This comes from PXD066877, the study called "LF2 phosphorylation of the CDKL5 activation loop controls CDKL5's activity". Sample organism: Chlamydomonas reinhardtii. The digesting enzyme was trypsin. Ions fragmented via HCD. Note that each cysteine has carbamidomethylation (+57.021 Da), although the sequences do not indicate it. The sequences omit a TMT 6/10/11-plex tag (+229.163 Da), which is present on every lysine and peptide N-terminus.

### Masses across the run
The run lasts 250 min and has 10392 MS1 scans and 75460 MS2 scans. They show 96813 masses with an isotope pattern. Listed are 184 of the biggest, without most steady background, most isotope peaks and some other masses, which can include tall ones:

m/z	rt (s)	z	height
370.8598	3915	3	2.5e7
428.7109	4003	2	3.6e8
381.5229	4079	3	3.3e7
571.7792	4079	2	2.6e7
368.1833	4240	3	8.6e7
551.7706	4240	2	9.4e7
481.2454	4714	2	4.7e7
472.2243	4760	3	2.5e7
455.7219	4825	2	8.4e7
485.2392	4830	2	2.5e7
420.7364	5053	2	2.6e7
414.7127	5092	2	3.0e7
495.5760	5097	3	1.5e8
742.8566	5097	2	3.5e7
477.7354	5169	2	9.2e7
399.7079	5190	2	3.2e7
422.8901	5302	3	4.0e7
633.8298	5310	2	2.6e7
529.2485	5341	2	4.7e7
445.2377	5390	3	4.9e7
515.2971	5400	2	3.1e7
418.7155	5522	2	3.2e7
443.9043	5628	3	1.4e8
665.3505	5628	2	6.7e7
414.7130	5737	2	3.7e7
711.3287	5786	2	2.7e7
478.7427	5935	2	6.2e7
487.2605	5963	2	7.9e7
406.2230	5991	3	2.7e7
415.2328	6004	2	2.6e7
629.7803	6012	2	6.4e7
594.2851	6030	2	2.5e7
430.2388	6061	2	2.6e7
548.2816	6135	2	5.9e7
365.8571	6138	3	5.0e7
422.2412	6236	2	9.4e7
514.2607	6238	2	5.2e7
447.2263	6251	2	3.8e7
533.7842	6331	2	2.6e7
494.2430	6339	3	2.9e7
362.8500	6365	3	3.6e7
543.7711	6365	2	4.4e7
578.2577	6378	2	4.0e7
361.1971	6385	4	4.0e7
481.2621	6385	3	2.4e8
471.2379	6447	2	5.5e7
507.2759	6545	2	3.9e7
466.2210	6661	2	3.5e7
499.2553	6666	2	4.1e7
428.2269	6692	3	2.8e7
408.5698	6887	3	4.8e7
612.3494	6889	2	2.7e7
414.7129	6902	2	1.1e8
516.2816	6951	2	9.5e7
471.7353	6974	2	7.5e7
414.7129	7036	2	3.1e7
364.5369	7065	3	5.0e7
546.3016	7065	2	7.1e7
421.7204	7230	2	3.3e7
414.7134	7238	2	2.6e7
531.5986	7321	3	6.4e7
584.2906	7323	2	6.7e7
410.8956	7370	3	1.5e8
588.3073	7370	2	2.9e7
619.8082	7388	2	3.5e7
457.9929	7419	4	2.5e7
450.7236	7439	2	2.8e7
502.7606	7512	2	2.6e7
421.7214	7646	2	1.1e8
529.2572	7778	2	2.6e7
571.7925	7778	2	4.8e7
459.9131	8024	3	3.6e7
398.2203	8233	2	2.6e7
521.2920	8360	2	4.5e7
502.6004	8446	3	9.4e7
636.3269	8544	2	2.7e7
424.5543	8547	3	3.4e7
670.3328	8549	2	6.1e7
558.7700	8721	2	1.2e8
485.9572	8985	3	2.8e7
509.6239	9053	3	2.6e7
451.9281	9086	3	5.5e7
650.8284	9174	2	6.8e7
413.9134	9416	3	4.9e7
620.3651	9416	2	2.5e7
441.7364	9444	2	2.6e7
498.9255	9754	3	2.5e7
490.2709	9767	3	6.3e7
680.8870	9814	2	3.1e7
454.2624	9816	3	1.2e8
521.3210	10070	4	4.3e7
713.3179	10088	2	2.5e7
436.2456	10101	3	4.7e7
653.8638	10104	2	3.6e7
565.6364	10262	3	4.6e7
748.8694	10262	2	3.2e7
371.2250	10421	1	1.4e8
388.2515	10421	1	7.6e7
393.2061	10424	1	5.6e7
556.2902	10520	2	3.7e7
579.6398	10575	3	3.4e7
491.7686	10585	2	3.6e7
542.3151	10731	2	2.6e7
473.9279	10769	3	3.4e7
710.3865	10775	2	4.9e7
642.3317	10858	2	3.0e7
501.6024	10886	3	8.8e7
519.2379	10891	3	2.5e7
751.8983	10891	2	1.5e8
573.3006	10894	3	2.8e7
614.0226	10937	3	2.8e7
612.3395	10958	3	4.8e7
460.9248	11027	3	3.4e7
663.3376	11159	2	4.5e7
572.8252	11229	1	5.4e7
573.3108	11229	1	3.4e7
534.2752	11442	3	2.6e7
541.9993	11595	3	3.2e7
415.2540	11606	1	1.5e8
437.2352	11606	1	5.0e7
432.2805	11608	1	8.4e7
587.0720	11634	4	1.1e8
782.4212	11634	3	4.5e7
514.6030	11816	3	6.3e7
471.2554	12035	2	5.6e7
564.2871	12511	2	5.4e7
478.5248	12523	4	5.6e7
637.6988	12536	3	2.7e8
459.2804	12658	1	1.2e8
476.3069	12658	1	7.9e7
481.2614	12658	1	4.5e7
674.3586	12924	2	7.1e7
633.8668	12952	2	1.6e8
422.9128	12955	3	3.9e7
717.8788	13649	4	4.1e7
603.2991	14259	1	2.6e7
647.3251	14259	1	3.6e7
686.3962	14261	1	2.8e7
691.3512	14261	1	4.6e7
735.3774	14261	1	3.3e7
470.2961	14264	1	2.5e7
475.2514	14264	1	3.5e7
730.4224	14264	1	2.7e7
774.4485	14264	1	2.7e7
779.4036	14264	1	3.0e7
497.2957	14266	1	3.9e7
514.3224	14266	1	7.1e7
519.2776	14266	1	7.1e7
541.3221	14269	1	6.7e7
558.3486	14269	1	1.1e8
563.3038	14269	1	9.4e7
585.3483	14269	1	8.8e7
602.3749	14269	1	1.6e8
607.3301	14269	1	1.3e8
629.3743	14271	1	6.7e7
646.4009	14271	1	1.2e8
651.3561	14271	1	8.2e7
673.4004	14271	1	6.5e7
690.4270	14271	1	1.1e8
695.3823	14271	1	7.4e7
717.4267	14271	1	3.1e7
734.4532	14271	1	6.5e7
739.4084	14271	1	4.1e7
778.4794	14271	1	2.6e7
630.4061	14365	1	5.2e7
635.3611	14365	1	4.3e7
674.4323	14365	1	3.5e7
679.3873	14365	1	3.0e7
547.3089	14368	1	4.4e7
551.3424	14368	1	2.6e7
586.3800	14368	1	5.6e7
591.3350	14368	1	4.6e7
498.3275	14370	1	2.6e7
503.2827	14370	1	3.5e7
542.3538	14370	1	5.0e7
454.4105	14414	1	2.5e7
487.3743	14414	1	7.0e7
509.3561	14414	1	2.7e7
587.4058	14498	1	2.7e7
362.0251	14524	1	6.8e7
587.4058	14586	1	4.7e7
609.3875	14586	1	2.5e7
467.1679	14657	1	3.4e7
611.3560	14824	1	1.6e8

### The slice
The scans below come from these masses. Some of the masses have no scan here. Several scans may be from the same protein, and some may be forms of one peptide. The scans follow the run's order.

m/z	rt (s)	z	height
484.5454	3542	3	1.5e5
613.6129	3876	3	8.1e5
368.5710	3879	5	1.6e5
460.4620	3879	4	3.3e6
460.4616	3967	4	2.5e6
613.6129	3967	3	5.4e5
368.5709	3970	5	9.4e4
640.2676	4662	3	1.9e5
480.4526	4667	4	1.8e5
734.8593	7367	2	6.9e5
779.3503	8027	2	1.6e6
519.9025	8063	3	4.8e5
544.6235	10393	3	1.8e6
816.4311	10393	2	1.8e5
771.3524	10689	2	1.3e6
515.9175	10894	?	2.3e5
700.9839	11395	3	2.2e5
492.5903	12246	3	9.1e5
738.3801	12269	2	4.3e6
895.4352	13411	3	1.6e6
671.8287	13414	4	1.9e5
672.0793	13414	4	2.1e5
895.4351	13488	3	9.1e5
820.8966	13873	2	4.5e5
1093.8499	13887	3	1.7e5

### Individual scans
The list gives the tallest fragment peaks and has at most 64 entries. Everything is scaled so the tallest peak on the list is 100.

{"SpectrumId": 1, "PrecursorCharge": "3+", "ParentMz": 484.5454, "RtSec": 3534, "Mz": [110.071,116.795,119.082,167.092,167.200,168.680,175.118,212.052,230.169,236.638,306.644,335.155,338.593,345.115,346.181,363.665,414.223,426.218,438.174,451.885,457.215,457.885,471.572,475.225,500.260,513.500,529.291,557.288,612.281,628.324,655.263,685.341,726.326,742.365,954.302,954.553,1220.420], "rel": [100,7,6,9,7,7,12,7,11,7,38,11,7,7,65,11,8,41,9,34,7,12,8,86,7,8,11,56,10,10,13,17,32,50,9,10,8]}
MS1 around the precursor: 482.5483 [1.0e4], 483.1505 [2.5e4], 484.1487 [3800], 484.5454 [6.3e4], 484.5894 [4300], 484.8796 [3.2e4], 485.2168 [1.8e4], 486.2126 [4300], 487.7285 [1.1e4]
Peak annotations: 175.118 (y1); 346.181 (y4); 475.225 (y5); 612.281 (y6); 306.644 (y6^2+); 335.155 (y7^2+); 726.326 (y8); 363.665 (y8^2+); 655.263 (b5); 457.215 (y5-H2O); 500.260 (b4-H3PO4); 557.288 (b5-H3PO4); 628.324 (b6-H3PO4); 685.341 (b7-H3PO4); 742.365 (b8-H3PO4); 451.885 (precursor-H3PO4^3+); 110.071 (imm H); 230.169 (tag ion)
Candidates, best first:
* S[Phospho]GSGGAGGHEGGGR [likely, 70%]
* SGS[Phospho]GGAGGHEGGGR [unlikely, 30%]
Too few site-determining ions to place the modification firmly.
Source protein: Uncharacterized protein (CHLRE_04g216000v5, A0A2K3DTQ6)

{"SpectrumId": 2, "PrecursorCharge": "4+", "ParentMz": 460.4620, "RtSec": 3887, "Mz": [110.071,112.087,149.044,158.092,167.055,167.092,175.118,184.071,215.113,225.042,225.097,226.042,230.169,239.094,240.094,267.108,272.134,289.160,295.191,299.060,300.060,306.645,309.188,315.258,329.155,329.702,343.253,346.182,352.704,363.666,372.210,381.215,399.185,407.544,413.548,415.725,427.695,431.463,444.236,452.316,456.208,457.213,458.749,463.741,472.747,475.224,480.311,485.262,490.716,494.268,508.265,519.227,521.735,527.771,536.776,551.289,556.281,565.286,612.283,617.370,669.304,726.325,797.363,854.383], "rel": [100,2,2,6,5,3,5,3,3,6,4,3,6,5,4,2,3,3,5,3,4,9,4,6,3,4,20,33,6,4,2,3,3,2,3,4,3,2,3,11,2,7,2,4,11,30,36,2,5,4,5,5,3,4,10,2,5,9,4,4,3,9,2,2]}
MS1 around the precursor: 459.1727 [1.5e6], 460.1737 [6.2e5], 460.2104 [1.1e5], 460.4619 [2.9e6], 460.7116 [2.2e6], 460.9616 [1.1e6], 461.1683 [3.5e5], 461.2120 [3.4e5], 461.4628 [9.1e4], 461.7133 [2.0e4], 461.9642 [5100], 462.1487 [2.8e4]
Peak annotations: 175.118 (y1); 289.160 (y3); 346.182 (y4); 475.224 (y5); 612.283 (y6); 306.645 (y6^2+); 669.304 (y7); 726.325 (y8); 363.666 (y8^2+); 797.363 (y9); 399.185 (y9^2+); 854.383 (y10); 427.695 (y10^2+); 456.208 (y11^2+); 343.253 (b1); 480.311 (b2); 617.370 (b3); 309.188 (b3^2+); 352.704 (b4^2+); 381.215 (b5^2+); 329.155 (b7^3+); 521.735 (b8^2+); 158.092 (y1-NH3); 215.113 (y2-NH3); 272.134 (y3-NH3); 457.213 (y5-H2O); 490.716 (y12-H3PO4^2+); 519.227 (y13-H3PO4^2+); 372.210 (b5-H2O^2+); 415.725 (b6-H3PO4^2+); 444.236 (b7-H3PO4^2+); 472.747 (b8-H3PO4^2+); 508.265 (b9-H3PO4^2+); 536.776 (b10-H3PO4^2+); 565.286 (b11-H3PO4^2+); 315.258 (a1); 452.316 (a2); 225.097 (internal-HS); 267.108 (internal-HE); 110.071 (imm H); 112.087 (imm R-NH3); 230.169 (tag ion)
Candidates, best first:
* LHHSGS[Phospho]GGAGGHEGGGR [confident, 98%]
Source protein: Uncharacterized protein (CHLRE_04g216000v5, A0A2K3DTQ6)

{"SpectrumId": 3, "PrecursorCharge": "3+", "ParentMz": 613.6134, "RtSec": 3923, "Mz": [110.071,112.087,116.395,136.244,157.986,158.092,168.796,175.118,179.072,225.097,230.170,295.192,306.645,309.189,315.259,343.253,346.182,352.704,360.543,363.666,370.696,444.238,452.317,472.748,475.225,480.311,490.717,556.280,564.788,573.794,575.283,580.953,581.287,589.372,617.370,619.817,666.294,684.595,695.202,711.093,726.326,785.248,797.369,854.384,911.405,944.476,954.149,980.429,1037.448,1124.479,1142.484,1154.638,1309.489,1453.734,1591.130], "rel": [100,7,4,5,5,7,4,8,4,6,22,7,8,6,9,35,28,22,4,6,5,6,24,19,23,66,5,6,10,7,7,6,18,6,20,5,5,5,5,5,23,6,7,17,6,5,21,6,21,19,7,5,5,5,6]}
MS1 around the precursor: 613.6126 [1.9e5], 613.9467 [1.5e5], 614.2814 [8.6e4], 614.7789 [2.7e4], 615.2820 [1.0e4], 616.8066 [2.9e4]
The same neutral mass as scan 2, in a different charge state. Recurring here: scan 2's y1, y4, y5, y6^2+, y8, y8^2+, y9 and y10.
Peak annotations: 175.118 (y1); 346.182 (y4); 475.225 (y5); 306.645 (y6^2+); 726.326 (y8); 363.666 (y8^2+); 797.369 (y9); 854.384 (y10); 911.405 (y11); 343.253 (b1); 480.311 (b2); 617.370 (b3); 309.189 (b3^2+); 352.704 (b4^2+); 158.092 (y1-NH3); 980.429 (y12-H3PO4); 490.717 (y12-H3PO4^2+); 1037.448 (y13-H3PO4); 1124.479 (y14-H3PO4); 444.238 (b7-H3PO4^2+); 472.748 (b8-H3PO4^2+); 315.259 (a1); 452.317 (a2); 589.372 (a3); 580.953 (precursor-H3PO4^3+); 225.097 (internal-HS); 110.071 (imm H); 112.087 (imm R-NH3); 230.170 (tag ion)
Candidates, best first:
* LHHSGS[Phospho]GGAGGHEGGGR [confident, 99%]
Source protein: Uncharacterized protein (CHLRE_04g216000v5, A0A2K3DTQ6)

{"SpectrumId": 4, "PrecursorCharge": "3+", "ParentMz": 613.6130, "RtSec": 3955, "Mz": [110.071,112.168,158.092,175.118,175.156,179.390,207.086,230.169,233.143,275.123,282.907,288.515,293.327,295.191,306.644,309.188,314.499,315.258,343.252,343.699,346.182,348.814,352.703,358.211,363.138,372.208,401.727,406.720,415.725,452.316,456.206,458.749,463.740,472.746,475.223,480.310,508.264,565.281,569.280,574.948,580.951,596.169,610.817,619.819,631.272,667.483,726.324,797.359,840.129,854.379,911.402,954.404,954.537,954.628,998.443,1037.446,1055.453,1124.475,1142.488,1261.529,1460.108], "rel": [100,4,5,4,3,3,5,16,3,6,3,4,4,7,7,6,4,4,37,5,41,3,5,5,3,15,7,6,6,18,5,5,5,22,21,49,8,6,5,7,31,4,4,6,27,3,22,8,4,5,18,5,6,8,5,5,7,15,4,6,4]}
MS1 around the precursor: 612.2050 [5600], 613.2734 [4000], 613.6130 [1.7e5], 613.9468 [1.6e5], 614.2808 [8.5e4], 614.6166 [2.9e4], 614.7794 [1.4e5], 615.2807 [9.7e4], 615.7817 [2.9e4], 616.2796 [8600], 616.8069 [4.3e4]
The same precursor as scan 3. A modification may sit on another residue here, which would move the fragments between the two sites. Recurring here: that scan's y1, y4, y5, y6^2+, y8, y9, y10 and y11.
Peak annotations: 175.118 (y1); 346.182 (y4); 475.223 (y5); 306.644 (y6^2+); 726.324 (y8); 797.359 (y9); 854.379 (y10); 911.402 (y11); 456.206 (y11^2+); 998.443 (y12); 1055.453 (y13); 343.252 (b1); 480.310 (b2); 309.188 (b3^2+); 158.092 (y1-NH3); 1037.446 (y13-H2O); 1124.475 (y14-H3PO4); 1261.529 (y15-H3PO4); 631.272 (y15-H3PO4^2+); 343.699 (b4-H3PO4^2+); 372.208 (b5-H3PO4^2+); 415.725 (b6-H3PO4^2+); 472.746 (b8-H3PO4^2+); 508.264 (b9-H3PO4^2+); 565.281 (b11-H3PO4^2+); 315.258 (a1); 452.316 (a2); 580.951 (precursor-H3PO4^3+); 275.123 (internal-HH); 110.071 (imm H); 230.169 (tag ion)
Candidates, best first:
* LHHS[Phospho]GSGGAGGHEGGGR [confident, 98%]
Source protein: Uncharacterized protein (CHLRE_04g216000v5, A0A2K3DTQ6)

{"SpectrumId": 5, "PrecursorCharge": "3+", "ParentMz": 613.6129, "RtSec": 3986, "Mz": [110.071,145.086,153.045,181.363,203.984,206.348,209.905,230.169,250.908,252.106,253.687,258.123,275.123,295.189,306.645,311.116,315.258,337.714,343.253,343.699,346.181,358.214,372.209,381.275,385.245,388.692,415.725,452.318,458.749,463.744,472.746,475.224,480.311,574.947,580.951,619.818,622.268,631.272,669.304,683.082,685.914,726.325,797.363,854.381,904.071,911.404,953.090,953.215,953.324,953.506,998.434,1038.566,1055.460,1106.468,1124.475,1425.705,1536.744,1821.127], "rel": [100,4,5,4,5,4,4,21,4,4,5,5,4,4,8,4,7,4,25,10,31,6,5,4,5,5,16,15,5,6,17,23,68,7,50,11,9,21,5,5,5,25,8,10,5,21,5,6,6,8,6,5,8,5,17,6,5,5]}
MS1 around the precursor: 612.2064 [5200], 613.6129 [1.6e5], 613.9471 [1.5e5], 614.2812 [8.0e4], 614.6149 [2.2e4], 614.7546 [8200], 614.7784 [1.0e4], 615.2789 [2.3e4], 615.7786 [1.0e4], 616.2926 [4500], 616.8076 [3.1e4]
Same precursor as scan 4. The peaks in common include that scan's y5, y6^2+, y8, y9, y10, y11, y12 and y13.
Peak annotations: 145.086 (y3^2+); 346.181 (y4); 475.224 (y5); 306.645 (y6^2+); 669.304 (y7); 726.325 (y8); 797.363 (y9); 854.381 (y10); 911.404 (y11); 998.434 (y12); 1055.460 (y13); 343.253 (b1); 480.311 (b2); 1124.475 (y14-H3PO4); 631.272 (y15-H3PO4^2+); 343.699 (b4-H3PO4^2+); 372.209 (b5-H3PO4^2+); 415.725 (b6-H3PO4^2+); 472.746 (b8-H3PO4^2+); 315.258 (a1); 452.318 (a2); 580.951 (precursor-H3PO4^3+); 252.106 (internal-GGH); 275.123 (internal-HH); 110.071 (imm H); 230.169 (tag ion)
Candidates, best first:
* LHHS[Phospho]GSGGAGGHEGGGR [confident, 99%]
Source protein: Uncharacterized protein (CHLRE_04g216000v5, A0A2K3DTQ6)

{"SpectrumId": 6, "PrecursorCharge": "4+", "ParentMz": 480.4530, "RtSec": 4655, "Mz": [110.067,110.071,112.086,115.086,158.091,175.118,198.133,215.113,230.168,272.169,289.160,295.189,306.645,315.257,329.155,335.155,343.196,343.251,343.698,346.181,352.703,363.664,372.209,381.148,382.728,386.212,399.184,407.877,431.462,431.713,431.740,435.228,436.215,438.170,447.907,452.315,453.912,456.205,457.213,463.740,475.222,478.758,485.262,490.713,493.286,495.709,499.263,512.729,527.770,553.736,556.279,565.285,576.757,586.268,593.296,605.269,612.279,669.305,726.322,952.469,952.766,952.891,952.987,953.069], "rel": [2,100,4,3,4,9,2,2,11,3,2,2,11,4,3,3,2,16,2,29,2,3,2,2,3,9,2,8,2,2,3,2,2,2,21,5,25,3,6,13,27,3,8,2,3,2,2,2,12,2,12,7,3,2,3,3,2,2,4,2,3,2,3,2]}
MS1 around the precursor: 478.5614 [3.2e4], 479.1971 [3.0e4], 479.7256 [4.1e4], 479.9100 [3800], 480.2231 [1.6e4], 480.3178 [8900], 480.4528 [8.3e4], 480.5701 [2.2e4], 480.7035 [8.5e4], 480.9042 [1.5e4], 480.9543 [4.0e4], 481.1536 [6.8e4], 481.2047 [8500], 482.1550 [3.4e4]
Compared with scan 2, the neutral mass is about 79.96 Da heavier. The peaks in common include that scan's y5, y6, y6^2+, y7, y8, y8^2+, y9^2+ and y11^2+.
Peak annotations: 175.118 (y1); 289.160 (y3); 346.181 (y4); 475.222 (y5); 612.279 (y6); 306.645 (y6^2+); 669.305 (y7); 335.155 (y7^2+); 726.322 (y8); 363.664 (y8^2+); 399.184 (y9^2+); 456.205 (y11^2+); 343.251 (b1); 158.091 (y1-NH3); 215.113 (y2-NH3); 329.155 (y4-NH3); 457.213 (y5-H2O); 490.713 (y12-H3PO4^2+); 343.698 (b4-H3PO4^2+); 372.209 (b5-H3PO4^2+); 512.729 (b8-H3PO4^2+); 576.757 (b10-H3PO4^2+); 605.269 (b11-H3PO4^2+); 315.257 (a1); 452.315 (a2); 381.148 (internal-GGHE); 110.071 (imm H); 112.086 (imm R-NH3); 230.168 (tag ion)
Candidates, best first:
* LHHS[Phospho]GS[Phospho]GGAGGHEGGGR [confident, 99%]
Source protein: Uncharacterized protein (CHLRE_04g216000v5, A0A2K3DTQ6)

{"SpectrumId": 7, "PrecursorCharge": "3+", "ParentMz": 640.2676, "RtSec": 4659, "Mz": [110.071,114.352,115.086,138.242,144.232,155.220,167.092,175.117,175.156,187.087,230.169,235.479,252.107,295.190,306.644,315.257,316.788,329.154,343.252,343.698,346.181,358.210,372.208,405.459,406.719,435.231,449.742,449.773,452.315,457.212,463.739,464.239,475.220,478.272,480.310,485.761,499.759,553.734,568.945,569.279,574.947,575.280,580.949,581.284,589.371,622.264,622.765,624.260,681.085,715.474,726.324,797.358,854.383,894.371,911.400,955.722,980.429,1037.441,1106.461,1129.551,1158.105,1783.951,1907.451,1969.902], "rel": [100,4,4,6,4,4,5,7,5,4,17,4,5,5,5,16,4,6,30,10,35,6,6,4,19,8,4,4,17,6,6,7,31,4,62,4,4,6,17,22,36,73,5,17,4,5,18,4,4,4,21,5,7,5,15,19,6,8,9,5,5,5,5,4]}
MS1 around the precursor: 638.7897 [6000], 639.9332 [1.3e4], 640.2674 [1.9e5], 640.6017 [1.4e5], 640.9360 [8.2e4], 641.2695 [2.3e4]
The same neutral mass as scan 6, in a different charge state and at about the same time. Shared peaks include scan 6's b1, y1, y4, y5, y6^2+ and y8.
Peak annotations: 175.117 (y1); 346.181 (y4); 475.220 (y5); 306.644 (y6^2+); 726.324 (y8); 797.358 (y9); 854.383 (y10); 911.400 (y11); 343.252 (b1); 480.310 (b2); 329.154 (y4-NH3); 457.212 (y5-H2O); 894.371 (y11-NH3); 980.429 (y12-H3PO4); 1037.441 (y13-H3PO4); 343.698 (b4-H3PO4^2+); 372.208 (b5-H3PO4^2+); 315.257 (a1); 452.315 (a2); 589.371 (a3); 252.107 (internal-GGH); 110.071 (imm H); 230.169 (tag ion)
Candidates, best first:
* LHHS[Phospho]GS[Phospho]GGAGGHEGGGR [confident, 99%]
Source protein: Uncharacterized protein (CHLRE_04g216000v5, A0A2K3DTQ6)

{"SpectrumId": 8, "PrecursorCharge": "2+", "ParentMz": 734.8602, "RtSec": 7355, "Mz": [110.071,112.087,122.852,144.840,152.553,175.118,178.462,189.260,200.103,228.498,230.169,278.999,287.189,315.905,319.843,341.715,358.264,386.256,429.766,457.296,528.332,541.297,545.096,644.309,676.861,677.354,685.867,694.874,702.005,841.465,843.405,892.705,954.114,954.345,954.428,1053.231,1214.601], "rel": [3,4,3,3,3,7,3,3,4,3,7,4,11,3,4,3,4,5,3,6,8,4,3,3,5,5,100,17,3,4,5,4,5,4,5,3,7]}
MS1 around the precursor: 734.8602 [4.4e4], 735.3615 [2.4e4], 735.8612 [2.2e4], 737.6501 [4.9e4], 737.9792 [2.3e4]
Peak annotations: 175.118 (y1); 287.189 (b1); 386.256 (b2); 457.296 (b3); 528.332 (b4); 841.465 (b8); 644.309 (y8-H3PO4); 843.405 (y10-H3PO4); 358.264 (a2); 685.867 (precursor-H3PO4^2+); 200.103 (internal-AQ); 112.087 (imm R-NH3); 230.169 (tag ion)
Candidates, best first:
* GVAAAQGGGGS[Phospho]TAR [possible, 60%]
* GVAAAQGGGGST[Phospho]AR [unlikely, 35%]
Too few site-determining ions to place the modification firmly.
Source protein: Uncharacterized protein (CHLRE_04g216000v5, A0A2K3DTQ6)

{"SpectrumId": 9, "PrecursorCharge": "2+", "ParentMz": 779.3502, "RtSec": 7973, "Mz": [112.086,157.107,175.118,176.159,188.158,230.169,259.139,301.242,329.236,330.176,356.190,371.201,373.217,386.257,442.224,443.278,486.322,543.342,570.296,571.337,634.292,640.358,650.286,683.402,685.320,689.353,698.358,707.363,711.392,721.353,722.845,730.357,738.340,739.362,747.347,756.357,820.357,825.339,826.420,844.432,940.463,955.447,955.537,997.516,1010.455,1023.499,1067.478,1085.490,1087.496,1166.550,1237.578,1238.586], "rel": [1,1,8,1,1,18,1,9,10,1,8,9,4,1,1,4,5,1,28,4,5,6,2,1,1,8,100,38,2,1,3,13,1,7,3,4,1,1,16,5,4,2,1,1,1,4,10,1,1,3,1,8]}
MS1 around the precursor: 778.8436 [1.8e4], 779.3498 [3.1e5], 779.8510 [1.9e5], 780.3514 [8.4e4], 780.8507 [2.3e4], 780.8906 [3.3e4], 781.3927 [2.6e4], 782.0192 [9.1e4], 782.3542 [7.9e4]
Peak annotations: 175.118 (y1); 373.217 (y3); 634.292 (y6); 820.357 (y8); 329.236 (b1); 386.257 (b2); 443.278 (b3); 571.337 (b4); 738.340 (b5); 157.107 (y1-H2O); 259.139 (y2-NH3); 356.190 (y3-NH3); 570.296 (y6-CH4SO); 685.320 (y7-CH4SO); 756.357 (y8-CH4SO); 640.358 (b5-H3PO4); 711.392 (b6-H3PO4); 826.420 (b7-H3PO4); 940.463 (b9-H3PO4); 1087.496 (b10-H3PO4); 301.242 (a1); 543.342 (a4); 730.357 (precursor-H3PO4^2+); 747.347 (precursor-CH4SO^2+); 112.086 (imm R-NH3); 230.169 (tag ion)
Candidates, best first:
* VGGQS[Phospho]ADGGM[Oxidation]PTR [confident, 99%]
Source protein: Uncharacterized protein (CHLRE_04g216000v5, A0A2K3DTQ6)

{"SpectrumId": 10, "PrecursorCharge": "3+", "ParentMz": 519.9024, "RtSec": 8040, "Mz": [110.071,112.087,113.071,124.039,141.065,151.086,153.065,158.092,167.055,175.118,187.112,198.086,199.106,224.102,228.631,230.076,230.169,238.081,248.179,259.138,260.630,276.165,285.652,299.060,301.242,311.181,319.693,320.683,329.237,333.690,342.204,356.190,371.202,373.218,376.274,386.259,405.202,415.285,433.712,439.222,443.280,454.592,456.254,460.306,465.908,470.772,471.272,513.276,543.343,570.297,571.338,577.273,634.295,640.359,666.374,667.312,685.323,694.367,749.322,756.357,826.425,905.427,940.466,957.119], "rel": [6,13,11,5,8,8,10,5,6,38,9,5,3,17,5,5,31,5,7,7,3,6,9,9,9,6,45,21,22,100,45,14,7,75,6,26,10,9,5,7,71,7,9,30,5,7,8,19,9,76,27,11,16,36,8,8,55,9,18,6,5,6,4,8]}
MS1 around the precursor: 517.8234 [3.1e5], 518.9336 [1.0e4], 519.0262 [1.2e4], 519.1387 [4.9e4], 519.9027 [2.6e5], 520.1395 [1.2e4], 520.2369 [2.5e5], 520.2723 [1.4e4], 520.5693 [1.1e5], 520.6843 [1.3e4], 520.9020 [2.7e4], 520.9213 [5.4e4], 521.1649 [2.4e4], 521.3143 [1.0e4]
Same neutral mass as scan 9, in a different charge state. The peaks in common include that scan's b1, b2, b3, b4, y1, y3 and y6.
Peak annotations: 175.118 (y1); 276.165 (y2); 373.218 (y3); 187.112 (y3^2+); 260.630 (y4^2+); 577.273 (y5); 634.295 (y6); 749.322 (y7); 329.237 (b1); 386.259 (b2); 443.280 (b3); 571.338 (b4); 158.092 (y1-NH3); 259.138 (y2-NH3); 356.190 (y3-NH3); 456.254 (y4-CH4SO); 228.631 (y4-CH4SO^2+); 513.276 (y5-CH4SO); 570.297 (y6-CH4SO); 685.323 (y7-CH4SO); 756.357 (y8-CH4SO); 640.359 (b5-H3PO4); 826.425 (b7-H3PO4); 940.466 (b9-H3PO4); 301.242 (a1); 415.285 (a3); 543.343 (a4); 230.076 (internal-DGG); 112.087 (imm R-NH3); 230.169 (tag ion)
Candidates, best first:
* VGGQS[Phospho]ADGGM[Oxidation]PTR [confident, 99%]
Source protein: Uncharacterized protein (CHLRE_04g216000v5, A0A2K3DTQ6)

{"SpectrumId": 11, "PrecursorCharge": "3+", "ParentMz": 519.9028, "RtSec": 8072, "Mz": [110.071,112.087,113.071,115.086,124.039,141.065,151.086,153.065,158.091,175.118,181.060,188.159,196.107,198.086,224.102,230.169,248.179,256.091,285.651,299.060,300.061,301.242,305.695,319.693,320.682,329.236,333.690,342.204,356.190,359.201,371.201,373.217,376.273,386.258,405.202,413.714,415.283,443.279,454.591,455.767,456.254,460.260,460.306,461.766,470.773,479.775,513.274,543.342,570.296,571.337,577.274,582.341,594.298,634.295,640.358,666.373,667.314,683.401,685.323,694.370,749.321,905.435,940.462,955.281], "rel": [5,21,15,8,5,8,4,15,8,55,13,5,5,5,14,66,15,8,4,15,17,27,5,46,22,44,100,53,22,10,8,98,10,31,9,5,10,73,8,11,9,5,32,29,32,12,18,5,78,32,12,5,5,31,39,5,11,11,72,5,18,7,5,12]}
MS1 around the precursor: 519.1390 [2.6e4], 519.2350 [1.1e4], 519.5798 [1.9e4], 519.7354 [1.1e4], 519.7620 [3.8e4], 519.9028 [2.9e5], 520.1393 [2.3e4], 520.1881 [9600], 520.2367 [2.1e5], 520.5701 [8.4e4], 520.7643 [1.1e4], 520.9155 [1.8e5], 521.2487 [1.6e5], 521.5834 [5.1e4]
Same neutral mass as scan 9, at another charge, but 2 min later. Recurring here: scan 9's b1, b2, b3, b4, y1, y3 and y6.
Peak annotations: 175.118 (y1); 373.217 (y3); 577.274 (y5); 634.295 (y6); 749.321 (y7); 329.236 (b1); 386.258 (b2); 443.279 (b3); 571.337 (b4); 158.091 (y1-NH3); 356.190 (y3-NH3); 456.254 (y4-CH4SO); 513.274 (y5-CH4SO); 570.296 (y6-CH4SO); 685.323 (y7-CH4SO); 640.358 (b5-H3PO4); 940.462 (b9-H3PO4); 301.242 (a1); 415.283 (a3); 543.342 (a4); 112.087 (imm R-NH3); 230.169 (tag ion)
Candidates, best first:
* VGGQS[Phospho]ADGGM[Oxidation]PTR [confident, 99%]
Source protein: Uncharacterized protein (CHLRE_04g216000v5, A0A2K3DTQ6)

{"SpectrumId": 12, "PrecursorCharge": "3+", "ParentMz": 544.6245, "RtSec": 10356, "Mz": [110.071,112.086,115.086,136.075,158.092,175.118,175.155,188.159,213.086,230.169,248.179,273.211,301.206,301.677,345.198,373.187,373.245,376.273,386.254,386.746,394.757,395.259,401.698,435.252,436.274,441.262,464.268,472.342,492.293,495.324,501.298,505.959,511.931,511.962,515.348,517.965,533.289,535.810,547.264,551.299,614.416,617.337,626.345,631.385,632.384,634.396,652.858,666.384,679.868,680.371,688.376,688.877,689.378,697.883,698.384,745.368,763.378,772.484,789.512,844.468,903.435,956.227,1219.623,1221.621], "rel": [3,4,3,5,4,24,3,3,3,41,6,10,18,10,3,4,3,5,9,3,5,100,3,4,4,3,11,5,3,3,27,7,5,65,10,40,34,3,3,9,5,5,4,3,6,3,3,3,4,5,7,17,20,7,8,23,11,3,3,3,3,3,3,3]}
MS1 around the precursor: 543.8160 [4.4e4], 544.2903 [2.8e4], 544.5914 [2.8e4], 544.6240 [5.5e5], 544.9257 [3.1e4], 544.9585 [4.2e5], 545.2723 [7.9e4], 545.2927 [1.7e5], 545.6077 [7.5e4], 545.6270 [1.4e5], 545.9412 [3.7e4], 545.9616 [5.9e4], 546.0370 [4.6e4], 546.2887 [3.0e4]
Peak annotations: 175.118 (y1); 789.512 (y5); 395.259 (y5^2+); 501.298 (y7^2+); 301.206 (b1); 464.268 (b2); 158.092 (y1-NH3); 515.348 (y2-NH3); 614.416 (y3-NH3); 772.484 (y5-NH3); 386.254 (y5-H2O^2+); 386.746 (y5-NH3^2+); 492.293 (y7-H2O^2+); 535.810 (y8-H3PO4^2+); 617.337 (y9-H3PO4^2+); 533.289 (b3-H3PO4); 745.368 (b5-H3PO4); 903.435 (b7-H3PO4); 273.211 (a1); 436.274 (a2); 511.962 (precursor-H3PO4^3+); 213.086 (internal-PD); 112.086 (imm R-NH3); 136.075 (imm Y); 230.169 (tag ion)
Candidates, best first:
* AYS[Phospho]PDGTVKR [confident, 99%]
Source protein: Uncharacterized protein (CHLRE_04g216000v5, A0A2K3DTQ6)

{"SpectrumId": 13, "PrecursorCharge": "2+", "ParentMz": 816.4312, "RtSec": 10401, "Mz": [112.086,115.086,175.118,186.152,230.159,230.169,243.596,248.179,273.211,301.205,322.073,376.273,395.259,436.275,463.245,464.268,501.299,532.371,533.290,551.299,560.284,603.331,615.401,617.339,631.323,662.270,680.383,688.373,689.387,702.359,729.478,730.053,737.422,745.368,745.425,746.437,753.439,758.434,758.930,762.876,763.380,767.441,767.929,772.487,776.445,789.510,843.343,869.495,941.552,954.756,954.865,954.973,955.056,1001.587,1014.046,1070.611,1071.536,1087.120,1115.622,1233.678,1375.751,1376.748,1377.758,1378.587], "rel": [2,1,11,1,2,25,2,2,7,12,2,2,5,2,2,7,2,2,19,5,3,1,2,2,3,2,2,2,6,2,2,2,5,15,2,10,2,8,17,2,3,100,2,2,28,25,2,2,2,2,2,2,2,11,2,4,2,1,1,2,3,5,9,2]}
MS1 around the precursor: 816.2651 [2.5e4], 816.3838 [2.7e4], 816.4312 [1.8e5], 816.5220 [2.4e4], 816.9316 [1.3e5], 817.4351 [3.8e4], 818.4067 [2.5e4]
The same neutral mass as scan 12, at another charge. Recurring here: that scan's b1, b2, y1, y5, y5^2+ and y7^2+.
Peak annotations: 175.118 (y1); 532.371 (y2); 789.510 (y5); 395.259 (y5^2+); 1001.587 (y7); 501.299 (y7^2+); 301.205 (b1); 464.268 (b2); 843.343 (b5); 772.487 (y5-NH3); 1070.611 (y8-H3PO4); 1233.678 (y9-H3PO4); 617.339 (y9-H3PO4^2+); 533.290 (b3-H3PO4); 745.368 (b5-H3PO4); 680.383 (b9-H3PO4^2+); 273.211 (a1); 436.275 (a2); 767.441 (precursor-H3PO4^2+); 615.401 (internal-GTVK); 112.086 (imm R-NH3); 230.169 (tag ion)
Candidates, best first:
* AYS[Phospho]PDGTVKR [confident, 99%]
Source protein: Uncharacterized protein (CHLRE_04g216000v5, A0A2K3DTQ6)

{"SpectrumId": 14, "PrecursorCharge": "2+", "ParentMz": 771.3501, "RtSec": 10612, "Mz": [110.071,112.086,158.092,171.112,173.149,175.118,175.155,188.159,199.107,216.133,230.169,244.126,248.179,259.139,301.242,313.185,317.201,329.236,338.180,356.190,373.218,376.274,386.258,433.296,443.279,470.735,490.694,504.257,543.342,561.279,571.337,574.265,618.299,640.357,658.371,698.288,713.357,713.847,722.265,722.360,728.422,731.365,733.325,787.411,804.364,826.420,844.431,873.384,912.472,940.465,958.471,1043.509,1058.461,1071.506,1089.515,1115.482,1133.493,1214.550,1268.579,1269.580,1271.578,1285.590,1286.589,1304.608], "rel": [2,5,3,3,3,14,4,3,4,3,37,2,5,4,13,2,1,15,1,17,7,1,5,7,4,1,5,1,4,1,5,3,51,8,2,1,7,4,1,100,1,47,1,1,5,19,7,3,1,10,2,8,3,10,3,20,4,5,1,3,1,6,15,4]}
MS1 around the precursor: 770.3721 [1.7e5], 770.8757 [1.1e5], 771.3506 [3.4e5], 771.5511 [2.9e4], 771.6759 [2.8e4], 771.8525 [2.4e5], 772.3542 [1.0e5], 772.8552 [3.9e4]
Against scan 10, this peptide measures about 16.00 Da lighter. The peaks in common include that scan's b1, b2, b3, b4, y1 and y3. Moved by the same mass: scan 10's y5 to 561.279, y6 to 618.299, y7 to 733.325.
Peak annotations: 175.118 (y1); 373.218 (y3); 504.257 (y4); 561.279 (y5); 618.299 (y6); 733.325 (y7); 804.364 (y8); 329.236 (b1); 386.258 (b2); 443.279 (b3); 571.337 (b4); 158.092 (y1-NH3); 259.139 (y2-NH3); 356.190 (y3-NH3); 873.384 (y9-H3PO4); 1058.461 (y11-H3PO4); 1115.482 (y12-H3PO4); 640.357 (b5-H3PO4); 826.420 (b7-H3PO4); 940.465 (b9-H3PO4); 1071.506 (b10-H3PO4); 301.242 (a1); 543.342 (a4); 722.360 (precursor-H3PO4^2+); 171.112 (internal-PT-CO); 199.107 (internal-PT); 112.086 (imm R-NH3); 230.169 (tag ion)
Candidates, best first:
* VGGQS[Phospho]ADGGMPTR [confident, 99%]
Source protein: Uncharacterized protein (CHLRE_04g216000v5, A0A2K3DTQ6)

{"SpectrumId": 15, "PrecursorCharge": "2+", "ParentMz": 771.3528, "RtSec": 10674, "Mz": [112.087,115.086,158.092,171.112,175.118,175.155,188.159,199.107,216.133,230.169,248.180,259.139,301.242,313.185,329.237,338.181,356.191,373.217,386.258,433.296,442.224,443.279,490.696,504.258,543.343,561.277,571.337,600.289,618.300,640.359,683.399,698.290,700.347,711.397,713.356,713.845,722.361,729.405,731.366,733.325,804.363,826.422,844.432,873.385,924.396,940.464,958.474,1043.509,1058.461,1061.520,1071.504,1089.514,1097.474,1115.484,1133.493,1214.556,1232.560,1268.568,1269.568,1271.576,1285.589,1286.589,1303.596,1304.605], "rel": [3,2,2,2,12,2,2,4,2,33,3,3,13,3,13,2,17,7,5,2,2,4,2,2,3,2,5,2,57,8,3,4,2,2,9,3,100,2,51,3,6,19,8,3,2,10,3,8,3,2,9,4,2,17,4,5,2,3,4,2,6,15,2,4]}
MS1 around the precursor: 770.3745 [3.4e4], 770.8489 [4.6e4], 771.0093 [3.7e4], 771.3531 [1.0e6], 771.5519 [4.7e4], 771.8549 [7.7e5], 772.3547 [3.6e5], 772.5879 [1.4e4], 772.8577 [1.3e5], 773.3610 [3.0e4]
The same precursor as scan 14. Recurring here: that scan's b4, y1, y3, y4, y5, y6, y7 and y8.
Peak annotations: 175.118 (y1); 373.217 (y3); 504.258 (y4); 561.277 (y5); 618.300 (y6); 733.325 (y7); 804.363 (y8); 329.237 (b1); 386.258 (b2); 443.279 (b3); 571.337 (b4); 924.396 (b7); 158.092 (y1-NH3); 259.139 (y2-NH3); 356.191 (y3-NH3); 600.289 (y6-H2O); 873.385 (y9-H3PO4); 1058.461 (y11-H3PO4); 1115.484 (y12-H3PO4); 640.359 (b5-H3PO4); 711.397 (b6-H3PO4); 826.422 (b7-H3PO4); 940.464 (b9-H3PO4); 1071.504 (b10-H3PO4); 301.242 (a1); 543.343 (a4); 722.361 (precursor-H3PO4^2+); 171.112 (internal-PT-CO); 199.107 (internal-PT); 112.087 (imm R-NH3); 230.169 (tag ion)
Candidates, best first:
* VGGQS[Phospho]ADGGMPTR [confident, 99%]
Source protein: Uncharacterized protein (CHLRE_04g216000v5, A0A2K3DTQ6)

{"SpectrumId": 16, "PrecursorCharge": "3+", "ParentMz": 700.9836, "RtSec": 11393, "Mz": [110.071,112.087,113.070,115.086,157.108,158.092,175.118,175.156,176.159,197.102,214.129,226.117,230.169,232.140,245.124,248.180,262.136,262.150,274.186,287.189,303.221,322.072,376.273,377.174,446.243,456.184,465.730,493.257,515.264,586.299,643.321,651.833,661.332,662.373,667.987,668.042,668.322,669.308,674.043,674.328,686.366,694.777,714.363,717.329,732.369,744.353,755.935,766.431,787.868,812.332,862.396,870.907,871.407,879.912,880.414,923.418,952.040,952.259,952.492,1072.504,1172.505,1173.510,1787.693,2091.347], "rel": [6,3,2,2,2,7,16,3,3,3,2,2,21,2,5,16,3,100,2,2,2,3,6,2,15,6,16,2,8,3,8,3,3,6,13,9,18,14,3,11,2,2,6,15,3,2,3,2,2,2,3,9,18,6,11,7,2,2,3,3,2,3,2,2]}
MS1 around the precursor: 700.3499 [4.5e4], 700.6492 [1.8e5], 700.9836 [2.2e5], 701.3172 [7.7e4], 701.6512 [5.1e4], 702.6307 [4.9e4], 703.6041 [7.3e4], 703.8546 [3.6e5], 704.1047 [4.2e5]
Peak annotations: 175.118 (y1); 262.150 (y2); 377.174 (y3); 717.329 (y6); 465.730 (y8^2+); 744.353 (y15^2+); 446.243 (b2); 812.332 (b6); 157.108 (y1-H2O); 158.092 (y1-NH3); 245.124 (y2-NH3); 1172.505 (y11-NH3); 515.264 (b3-H3PO4); 586.299 (b4-H3PO4); 643.321 (b5-H3PO4); 714.363 (b6-H3PO4); 1072.504 (b10-H3PO4); 870.907 (b16-H3PO4^2+); 303.221 (a1); 667.987 (precursor-H3PO4^3+); 214.129 (internal-GR); 456.184 (internal-PGWD); 112.087 (imm R-NH3); 230.169 (tag ion); 668.322 (precursor-H3PO4^3+ isotope); 871.407 (b16-H3PO4^2+ isotope); 1173.510 (y11-NH3 isotope)
Candidates, best first:
* TDS[Phospho]AGAVGSDGRPGWDSR via the M+1 peak [probable, 95%]
Source protein: Uncharacterized protein (CHLRE_04g216000v5, A0A2K3DTQ6)

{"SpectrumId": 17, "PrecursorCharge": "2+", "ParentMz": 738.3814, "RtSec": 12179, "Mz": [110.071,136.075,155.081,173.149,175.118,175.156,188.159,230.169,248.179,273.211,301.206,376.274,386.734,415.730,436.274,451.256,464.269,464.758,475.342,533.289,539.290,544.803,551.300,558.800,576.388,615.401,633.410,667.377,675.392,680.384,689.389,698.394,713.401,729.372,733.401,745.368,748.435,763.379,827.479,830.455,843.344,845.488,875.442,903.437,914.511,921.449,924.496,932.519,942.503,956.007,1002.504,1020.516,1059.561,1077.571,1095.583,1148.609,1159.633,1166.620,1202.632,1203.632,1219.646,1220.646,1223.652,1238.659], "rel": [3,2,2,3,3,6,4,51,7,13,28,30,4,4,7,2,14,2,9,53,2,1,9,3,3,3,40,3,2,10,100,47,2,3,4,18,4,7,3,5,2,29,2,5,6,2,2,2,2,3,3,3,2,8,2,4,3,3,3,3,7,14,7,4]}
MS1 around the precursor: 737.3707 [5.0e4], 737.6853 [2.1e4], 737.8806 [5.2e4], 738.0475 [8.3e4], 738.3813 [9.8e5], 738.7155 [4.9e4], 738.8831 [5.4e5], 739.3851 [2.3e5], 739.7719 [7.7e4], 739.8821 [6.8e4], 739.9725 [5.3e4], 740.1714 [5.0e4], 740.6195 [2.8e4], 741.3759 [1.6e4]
Compared with scan 13, this peptide measures about 156.10 Da lighter. Shared peaks include scan 13's b1, b2 and b5. Moved by the same mass: that scan's y2 to 376.274 (y1 here), y5 to 633.410 (y4 here), y7 to 845.488 (y6 here).
Peak annotations: 376.274 (y1); 475.342 (y2); 576.388 (y3); 633.410 (y4); 748.435 (y5); 845.488 (y6); 301.206 (b1); 464.269 (b2); 843.344 (b5); 615.401 (y4-H2O); 827.479 (y6-H2O); 914.511 (y7-H3PO4); 1077.571 (y8-H3PO4); 539.290 (y8-H3PO4^2+); 533.289 (b3-H3PO4); 745.368 (b5-H3PO4); 903.437 (b7-H3PO4); 1002.504 (b8-H3PO4); 273.211 (a1); 436.274 (a2); 689.389 (precursor-H3PO4^2+); 729.372 (precursor-H2O^2+); 136.075 (imm Y); 230.169 (tag ion)
Candidates, best first:
* AYS[Phospho]PDGTVK [confident, 99%]
Source protein: Uncharacterized protein (CHLRE_04g216000v5, A0A2K3DTQ6)

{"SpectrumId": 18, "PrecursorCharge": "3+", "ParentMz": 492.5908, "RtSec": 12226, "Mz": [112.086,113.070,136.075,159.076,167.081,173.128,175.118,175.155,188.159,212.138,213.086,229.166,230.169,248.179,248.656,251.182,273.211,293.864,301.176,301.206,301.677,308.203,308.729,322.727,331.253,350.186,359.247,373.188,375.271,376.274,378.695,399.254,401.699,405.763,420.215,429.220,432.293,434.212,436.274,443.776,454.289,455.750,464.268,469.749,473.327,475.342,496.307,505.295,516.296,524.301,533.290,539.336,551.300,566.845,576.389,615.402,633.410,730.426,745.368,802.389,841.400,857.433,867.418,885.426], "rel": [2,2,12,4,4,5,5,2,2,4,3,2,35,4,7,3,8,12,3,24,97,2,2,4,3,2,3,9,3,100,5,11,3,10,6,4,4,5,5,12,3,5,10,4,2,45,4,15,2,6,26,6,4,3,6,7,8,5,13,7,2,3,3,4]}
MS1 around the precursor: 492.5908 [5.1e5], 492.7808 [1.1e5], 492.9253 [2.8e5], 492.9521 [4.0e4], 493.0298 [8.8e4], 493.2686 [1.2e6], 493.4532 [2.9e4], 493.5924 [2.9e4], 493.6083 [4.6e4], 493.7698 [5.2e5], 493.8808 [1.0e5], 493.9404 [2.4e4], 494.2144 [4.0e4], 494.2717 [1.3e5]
Same neutral mass as scan 17, in a different charge state. Shared peaks include that scan's b1, b2, y1, y2, y3 and y4.
Peak annotations: 376.274 (y1); 475.342 (y2); 576.389 (y3); 633.410 (y4); 301.206 (b1); 464.268 (b2); 359.247 (y1-NH3); 615.402 (y4-H2O); 308.203 (y4-H2O^2+); 730.426 (y5-H2O); 533.290 (b3-H3PO4); 745.368 (b5-H3PO4); 802.389 (b6-H3PO4); 273.211 (a1); 436.274 (a2); 159.076 (internal-GT); 213.086 (internal-PD); 136.075 (imm Y); 230.169 (tag ion)
Candidates, best first:
* AYS[Phospho]PDGTVK [confident, 99%]
Source protein: Uncharacterized protein (CHLRE_04g216000v5, A0A2K3DTQ6)

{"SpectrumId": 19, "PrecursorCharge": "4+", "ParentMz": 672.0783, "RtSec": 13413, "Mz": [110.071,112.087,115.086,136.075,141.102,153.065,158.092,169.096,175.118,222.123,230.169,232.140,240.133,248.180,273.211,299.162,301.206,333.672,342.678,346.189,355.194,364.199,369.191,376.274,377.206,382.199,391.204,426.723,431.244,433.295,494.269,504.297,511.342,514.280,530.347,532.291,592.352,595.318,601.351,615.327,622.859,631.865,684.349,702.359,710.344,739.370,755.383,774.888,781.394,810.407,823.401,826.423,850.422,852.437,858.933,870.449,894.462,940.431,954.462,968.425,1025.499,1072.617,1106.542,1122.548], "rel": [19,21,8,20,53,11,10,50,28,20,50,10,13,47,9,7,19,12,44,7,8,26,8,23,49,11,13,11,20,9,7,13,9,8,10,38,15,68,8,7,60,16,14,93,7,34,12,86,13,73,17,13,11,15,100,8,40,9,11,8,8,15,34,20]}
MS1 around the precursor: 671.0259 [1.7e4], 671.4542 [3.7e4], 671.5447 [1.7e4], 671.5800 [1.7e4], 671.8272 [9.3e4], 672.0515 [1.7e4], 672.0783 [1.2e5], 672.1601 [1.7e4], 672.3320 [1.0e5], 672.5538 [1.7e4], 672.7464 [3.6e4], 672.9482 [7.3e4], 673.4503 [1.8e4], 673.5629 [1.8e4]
Peak annotations: 175.118 (y1); 232.140 (y2); 494.269 (y4); 595.318 (y5); 710.344 (y6); 894.462 (y8); 1106.542 (y10); 739.370 (y14^2+); 774.888 (y15^2+); 810.407 (y16^2+); 858.933 (y17^2+); 431.244 (b3); 532.291 (b4); 968.425 (b8); 158.092 (y1-NH3); 850.422 (y17-NH3^2+); 514.280 (b4-H2O); 615.327 (b5-H2O); 702.359 (b6-H3PO4); 870.449 (b8-H3PO4); 504.297 (a4); 940.431 (a8); 141.102 (internal-PA-CO); 169.096 (internal-PA); 240.133 (internal-APA); 112.087 (imm R-NH3); 136.075 (imm Y); 230.169 (tag ion)
Candidates, best first:
* GSGTTS[Phospho]PAPAAGTGRPDLADTYVGR via the M+1 peak [probable, 85%]
* GSGTT[Phospho]SPAPAAGTGRPDLADTYVGR via the M+1 peak [unlikely, 15%]
Too few site-determining ions to place the modification firmly.
Source protein: Uncharacterized protein (CHLRE_04g216000v5, A0A2K3DTQ6)

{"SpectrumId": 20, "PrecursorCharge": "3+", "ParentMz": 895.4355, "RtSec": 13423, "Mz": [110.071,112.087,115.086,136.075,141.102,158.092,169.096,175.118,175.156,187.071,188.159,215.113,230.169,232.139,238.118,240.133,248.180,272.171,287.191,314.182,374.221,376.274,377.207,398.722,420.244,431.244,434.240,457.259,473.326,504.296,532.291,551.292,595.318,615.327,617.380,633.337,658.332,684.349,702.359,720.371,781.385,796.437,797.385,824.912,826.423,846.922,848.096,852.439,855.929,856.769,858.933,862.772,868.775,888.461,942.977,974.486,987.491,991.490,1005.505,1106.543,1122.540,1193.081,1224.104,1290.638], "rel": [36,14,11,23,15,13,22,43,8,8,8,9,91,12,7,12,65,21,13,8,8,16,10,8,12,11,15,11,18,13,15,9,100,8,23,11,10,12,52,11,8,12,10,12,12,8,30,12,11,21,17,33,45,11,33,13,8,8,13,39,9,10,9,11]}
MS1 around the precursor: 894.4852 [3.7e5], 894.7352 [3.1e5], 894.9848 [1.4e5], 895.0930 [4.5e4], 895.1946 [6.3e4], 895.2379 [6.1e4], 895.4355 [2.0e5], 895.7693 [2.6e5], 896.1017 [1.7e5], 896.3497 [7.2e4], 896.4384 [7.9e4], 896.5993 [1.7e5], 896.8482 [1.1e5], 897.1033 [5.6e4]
Peak annotations: 175.118 (y1); 232.139 (y2); 595.318 (y5); 781.385 (y7); 1106.543 (y10); 858.933 (y17^2+); 942.977 (y19^2+); 287.191 (b1); 374.221 (b2); 431.244 (b3); 532.291 (b4); 633.337 (b5); 158.092 (y1-NH3); 215.113 (y2-NH3); 314.182 (y3-NH3); 615.327 (b5-H2O); 702.359 (b6-H3PO4); 846.922 (b17-H3PO4^2+); 504.296 (a4); 862.772 (precursor-H3PO4^3+); 240.133 (internal-APA); 112.087 (imm R-NH3); 136.075 (imm Y); 230.169 (tag ion)
Candidates, best first:
* GSGTTS[Phospho]PAPAAGTGRPDLADTYVGR [probable, 95%]
Source protein: Uncharacterized protein (CHLRE_04g216000v5, A0A2K3DTQ6)

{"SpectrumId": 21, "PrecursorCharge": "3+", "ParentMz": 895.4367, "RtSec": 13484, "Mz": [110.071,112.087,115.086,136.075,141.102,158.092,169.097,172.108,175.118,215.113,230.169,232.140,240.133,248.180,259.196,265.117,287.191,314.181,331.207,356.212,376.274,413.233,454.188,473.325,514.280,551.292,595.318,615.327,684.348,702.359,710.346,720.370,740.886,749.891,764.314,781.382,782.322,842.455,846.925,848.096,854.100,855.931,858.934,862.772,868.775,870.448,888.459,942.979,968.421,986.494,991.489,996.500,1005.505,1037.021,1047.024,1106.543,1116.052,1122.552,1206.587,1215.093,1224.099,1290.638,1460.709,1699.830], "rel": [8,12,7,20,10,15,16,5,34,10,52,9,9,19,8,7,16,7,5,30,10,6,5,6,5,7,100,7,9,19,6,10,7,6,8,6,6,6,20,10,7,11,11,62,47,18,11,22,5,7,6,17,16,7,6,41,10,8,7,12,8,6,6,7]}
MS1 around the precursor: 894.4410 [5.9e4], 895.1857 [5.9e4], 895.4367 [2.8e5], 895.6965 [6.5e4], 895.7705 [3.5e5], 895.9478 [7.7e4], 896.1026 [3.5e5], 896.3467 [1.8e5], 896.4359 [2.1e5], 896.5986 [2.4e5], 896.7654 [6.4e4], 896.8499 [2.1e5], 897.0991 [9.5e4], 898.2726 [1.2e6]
The same precursor as scan 20. A modification may sit on another residue here, which would move the fragments between the two sites. Shared peaks include that scan's b1, y1, y2, y5, y7, y10, y17^2+ and y19^2+.
Peak annotations: 175.118 (y1); 232.140 (y2); 331.207 (y3); 595.318 (y5); 710.346 (y6); 781.382 (y7); 1106.543 (y10); 858.934 (y17^2+); 942.979 (y19^2+); 986.494 (y20^2+); 1037.021 (y21^2+); 1116.052 (y23^2+); 287.191 (b1); 454.188 (b2); 968.421 (b8); 158.092 (y1-NH3); 215.113 (y2-NH3); 314.181 (y3-NH3); 991.489 (y9-H2O); 1460.709 (y14-NH3); 1699.830 (y17-NH3); 356.212 (b2-H3PO4); 413.233 (b3-H3PO4); 514.280 (b4-H3PO4); 615.327 (b5-H3PO4); 702.359 (b6-H3PO4); 782.322 (b6-H2O); 870.448 (b8-H3PO4); 740.886 (b15-H3PO4^2+); 846.925 (b17-H3PO4^2+); 996.500 (b20-H3PO4^2+); 1047.024 (b21-H3PO4^2+); 259.196 (a1); 862.772 (precursor-H3PO4^3+); 141.102 (internal-PA-CO); 169.097 (internal-PA); 240.133 (internal-APA); 265.117 (internal-TY); 112.087 (imm R-NH3); 136.075 (imm Y); 230.169 (tag ion)
Candidates, best first:
* GS[Phospho]GTTSPAPAAGTGRPDLADTYVGR [confident, 99%]
Source protein: Uncharacterized protein (CHLRE_04g216000v5, A0A2K3DTQ6)

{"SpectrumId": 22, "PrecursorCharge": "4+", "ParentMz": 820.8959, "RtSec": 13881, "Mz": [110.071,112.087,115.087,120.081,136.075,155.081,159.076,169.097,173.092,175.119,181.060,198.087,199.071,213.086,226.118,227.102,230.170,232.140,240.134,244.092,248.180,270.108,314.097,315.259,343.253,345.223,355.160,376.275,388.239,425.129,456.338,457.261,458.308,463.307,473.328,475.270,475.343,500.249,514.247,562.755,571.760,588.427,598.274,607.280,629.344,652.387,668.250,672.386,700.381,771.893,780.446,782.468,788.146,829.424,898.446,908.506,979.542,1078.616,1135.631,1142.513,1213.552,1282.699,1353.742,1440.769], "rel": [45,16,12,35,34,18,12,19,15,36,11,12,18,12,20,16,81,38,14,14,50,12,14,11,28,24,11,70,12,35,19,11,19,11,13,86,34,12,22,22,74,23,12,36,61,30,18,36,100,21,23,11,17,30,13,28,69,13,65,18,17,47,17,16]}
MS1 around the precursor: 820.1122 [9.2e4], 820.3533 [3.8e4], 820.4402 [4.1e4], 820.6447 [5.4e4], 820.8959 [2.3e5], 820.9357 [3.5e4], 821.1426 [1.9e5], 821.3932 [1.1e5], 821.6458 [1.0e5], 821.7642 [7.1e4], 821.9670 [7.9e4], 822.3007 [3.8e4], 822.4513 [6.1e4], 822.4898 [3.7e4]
Peak annotations: 175.119 (y1); 232.140 (y2); 345.223 (y3); 458.308 (y4); 652.387 (y6); 780.446 (y7); 908.506 (y8); 979.542 (y9); 1078.616 (y10); 1135.631 (y11); 1282.699 (y12); 1353.742 (y13); 1440.769 (y14); 388.239 (b2); 475.270 (b3); 629.344 (b5); 700.381 (b6); 829.424 (b7); 457.261 (b3-H2O); 898.446 (b8-H3PO4); 1142.513 (b10-H3PO4); 1213.552 (b11-H3PO4); 672.386 (a6); 155.081 (internal-PG); 159.076 (internal-SA); 173.092 (internal-AT); 226.118 (internal-PGA); 244.092 (internal-DQ); 355.160 (internal-PGAE); 110.071 (imm H); 112.087 (imm R-NH3); 120.081 (imm F); 230.170 (tag ion)
Candidates, best first:
* GTSPGAES[Phospho]EDALATDQSAFGVAQQGHLLGR via the M+1 peak [confident, 99%]
Source protein: Uncharacterized protein (CHLRE_04g216000v5, A0A2K3DTQ6)

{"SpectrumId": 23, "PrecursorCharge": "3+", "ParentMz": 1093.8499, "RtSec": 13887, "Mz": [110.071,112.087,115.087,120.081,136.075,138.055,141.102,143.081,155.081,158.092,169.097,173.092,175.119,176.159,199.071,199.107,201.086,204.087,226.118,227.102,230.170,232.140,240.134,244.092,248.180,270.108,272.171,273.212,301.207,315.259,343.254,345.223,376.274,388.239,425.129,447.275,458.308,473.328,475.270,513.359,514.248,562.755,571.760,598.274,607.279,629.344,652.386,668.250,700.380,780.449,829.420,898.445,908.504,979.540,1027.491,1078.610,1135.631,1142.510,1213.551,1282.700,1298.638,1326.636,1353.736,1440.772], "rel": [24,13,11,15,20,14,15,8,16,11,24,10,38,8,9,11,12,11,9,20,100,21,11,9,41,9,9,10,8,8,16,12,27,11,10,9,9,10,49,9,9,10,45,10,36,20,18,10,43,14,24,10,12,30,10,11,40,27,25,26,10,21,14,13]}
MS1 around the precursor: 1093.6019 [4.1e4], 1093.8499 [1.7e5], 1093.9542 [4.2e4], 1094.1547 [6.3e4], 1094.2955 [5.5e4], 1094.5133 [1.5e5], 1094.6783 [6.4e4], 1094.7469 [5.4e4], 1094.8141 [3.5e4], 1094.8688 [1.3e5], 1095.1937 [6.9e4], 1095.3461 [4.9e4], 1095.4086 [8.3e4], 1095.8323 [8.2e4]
Peak annotations: 175.119 (y1); 232.140 (y2); 345.223 (y3); 458.308 (y4); 652.386 (y6); 780.449 (y7); 908.504 (y8); 979.540 (y9); 1078.610 (y10); 1135.631 (y11); 1282.700 (y12); 1353.736 (y13); 1440.772 (y14); 388.239 (b2); 475.270 (b3); 629.344 (b5); 700.380 (b6); 829.420 (b7); 158.092 (y1-NH3); 898.445 (b8-H3PO4); 1027.491 (b9-H3PO4); 1142.510 (b10-H3PO4); 1213.551 (b11-H3PO4); 1326.636 (b12-H3PO4); 447.275 (a3); 155.081 (internal-PG); 173.092 (internal-AT); 201.086 (internal-AE); 226.118 (internal-PGA); 244.092 (internal-DQ); 110.071 (imm H); 112.087 (imm R-NH3); 120.081 (imm F); 230.170 (tag ion)
Candidates, best first:
* GTSPGAES[Phospho]EDALATDQSAFGVAQQGHLLGR [confident, 99%]
Source protein: Uncharacterized protein (CHLRE_04g216000v5, A0A2K3DTQ6)

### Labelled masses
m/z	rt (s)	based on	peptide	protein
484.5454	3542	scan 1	S[Phospho]GSGGAGGHEGGGR (site uncertain)	Uncharacterized protein (A0A2K3DTQ6)
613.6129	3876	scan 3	LHHSGS[Phospho]GGAGGHEGGGR	Uncharacterized protein (A0A2K3DTQ6)
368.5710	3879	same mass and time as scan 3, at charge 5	LHHSGS[Phospho]GGAGGHEGGGR	Uncharacterized protein (A0A2K3DTQ6)
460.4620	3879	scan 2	LHHSGS[Phospho]GGAGGHEGGGR	Uncharacterized protein (A0A2K3DTQ6)
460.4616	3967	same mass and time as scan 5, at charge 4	LHHS[Phospho]GSGGAGGHEGGGR	Uncharacterized protein (A0A2K3DTQ6)
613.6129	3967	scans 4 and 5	LHHS[Phospho]GSGGAGGHEGGGR	Uncharacterized protein (A0A2K3DTQ6)
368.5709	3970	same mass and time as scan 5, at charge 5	LHHS[Phospho]GSGGAGGHEGGGR	Uncharacterized protein (A0A2K3DTQ6)
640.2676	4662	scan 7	LHHS[Phospho]GS[Phospho]GGAGGHEGGGR	Uncharacterized protein (A0A2K3DTQ6)
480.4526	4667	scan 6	LHHS[Phospho]GS[Phospho]GGAGGHEGGGR	Uncharacterized protein (A0A2K3DTQ6)
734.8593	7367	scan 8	GVAAAQGGGGS[Phospho]TAR (site uncertain)	Uncharacterized protein (A0A2K3DTQ6)
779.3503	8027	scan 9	VGGQS[Phospho]ADGGM[Oxidation]PTR	Uncharacterized protein (A0A2K3DTQ6)
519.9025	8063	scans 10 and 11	VGGQS[Phospho]ADGGM[Oxidation]PTR	Uncharacterized protein (A0A2K3DTQ6)
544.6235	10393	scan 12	AYS[Phospho]PDGTVKR	Uncharacterized protein (A0A2K3DTQ6)
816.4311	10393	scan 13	AYS[Phospho]PDGTVKR	Uncharacterized protein (A0A2K3DTQ6)
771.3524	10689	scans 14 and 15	VGGQS[Phospho]ADGGMPTR	Uncharacterized protein (A0A2K3DTQ6)
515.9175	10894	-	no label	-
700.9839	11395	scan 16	TDS[Phospho]AGAVGSDGRPGWDSR via the M+1 peak	Uncharacterized protein (A0A2K3DTQ6)
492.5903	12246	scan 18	AYS[Phospho]PDGTVK	Uncharacterized protein (A0A2K3DTQ6)
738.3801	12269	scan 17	AYS[Phospho]PDGTVK	Uncharacterized protein (A0A2K3DTQ6)
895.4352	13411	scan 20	GSGTTS[Phospho]PAPAAGTGRPDLADTYVGR	Uncharacterized protein (A0A2K3DTQ6)
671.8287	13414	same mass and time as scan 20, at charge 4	GSGTTS[Phospho]PAPAAGTGRPDLADTYVGR	Uncharacterized protein (A0A2K3DTQ6)
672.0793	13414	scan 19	GSGTTS[Phospho]PAPAAGTGRPDLADTYVGR via the M+1 peak (site uncertain)	Uncharacterized protein (A0A2K3DTQ6)
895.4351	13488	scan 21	GS[Phospho]GTTSPAPAAGTGRPDLADTYVGR	Uncharacterized protein (A0A2K3DTQ6)
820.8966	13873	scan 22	GTSPGAES[Phospho]EDALATDQSAFGVAQQGHLLGR via the M+1 peak	Uncharacterized protein (A0A2K3DTQ6)
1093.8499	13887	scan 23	GTSPGAES[Phospho]EDALATDQSAFGVAQQGHLLGR	Uncharacterized protein (A0A2K3DTQ6)

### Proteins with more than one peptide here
- Scans 1, 2, 3, 4, 5, 6, 7, 8, 9, 10, 11, 12, 13, 14, 15, 16, 17, 18, 19, 20, 21, 22 and 23: 9 peptides of Uncharacterized protein (CHLRE_04g216000v5, A0A2K3DTQ6). These scans cover residues 61-90, 95-112, 228-262, 334-347 and 405-434 of its 897 residues.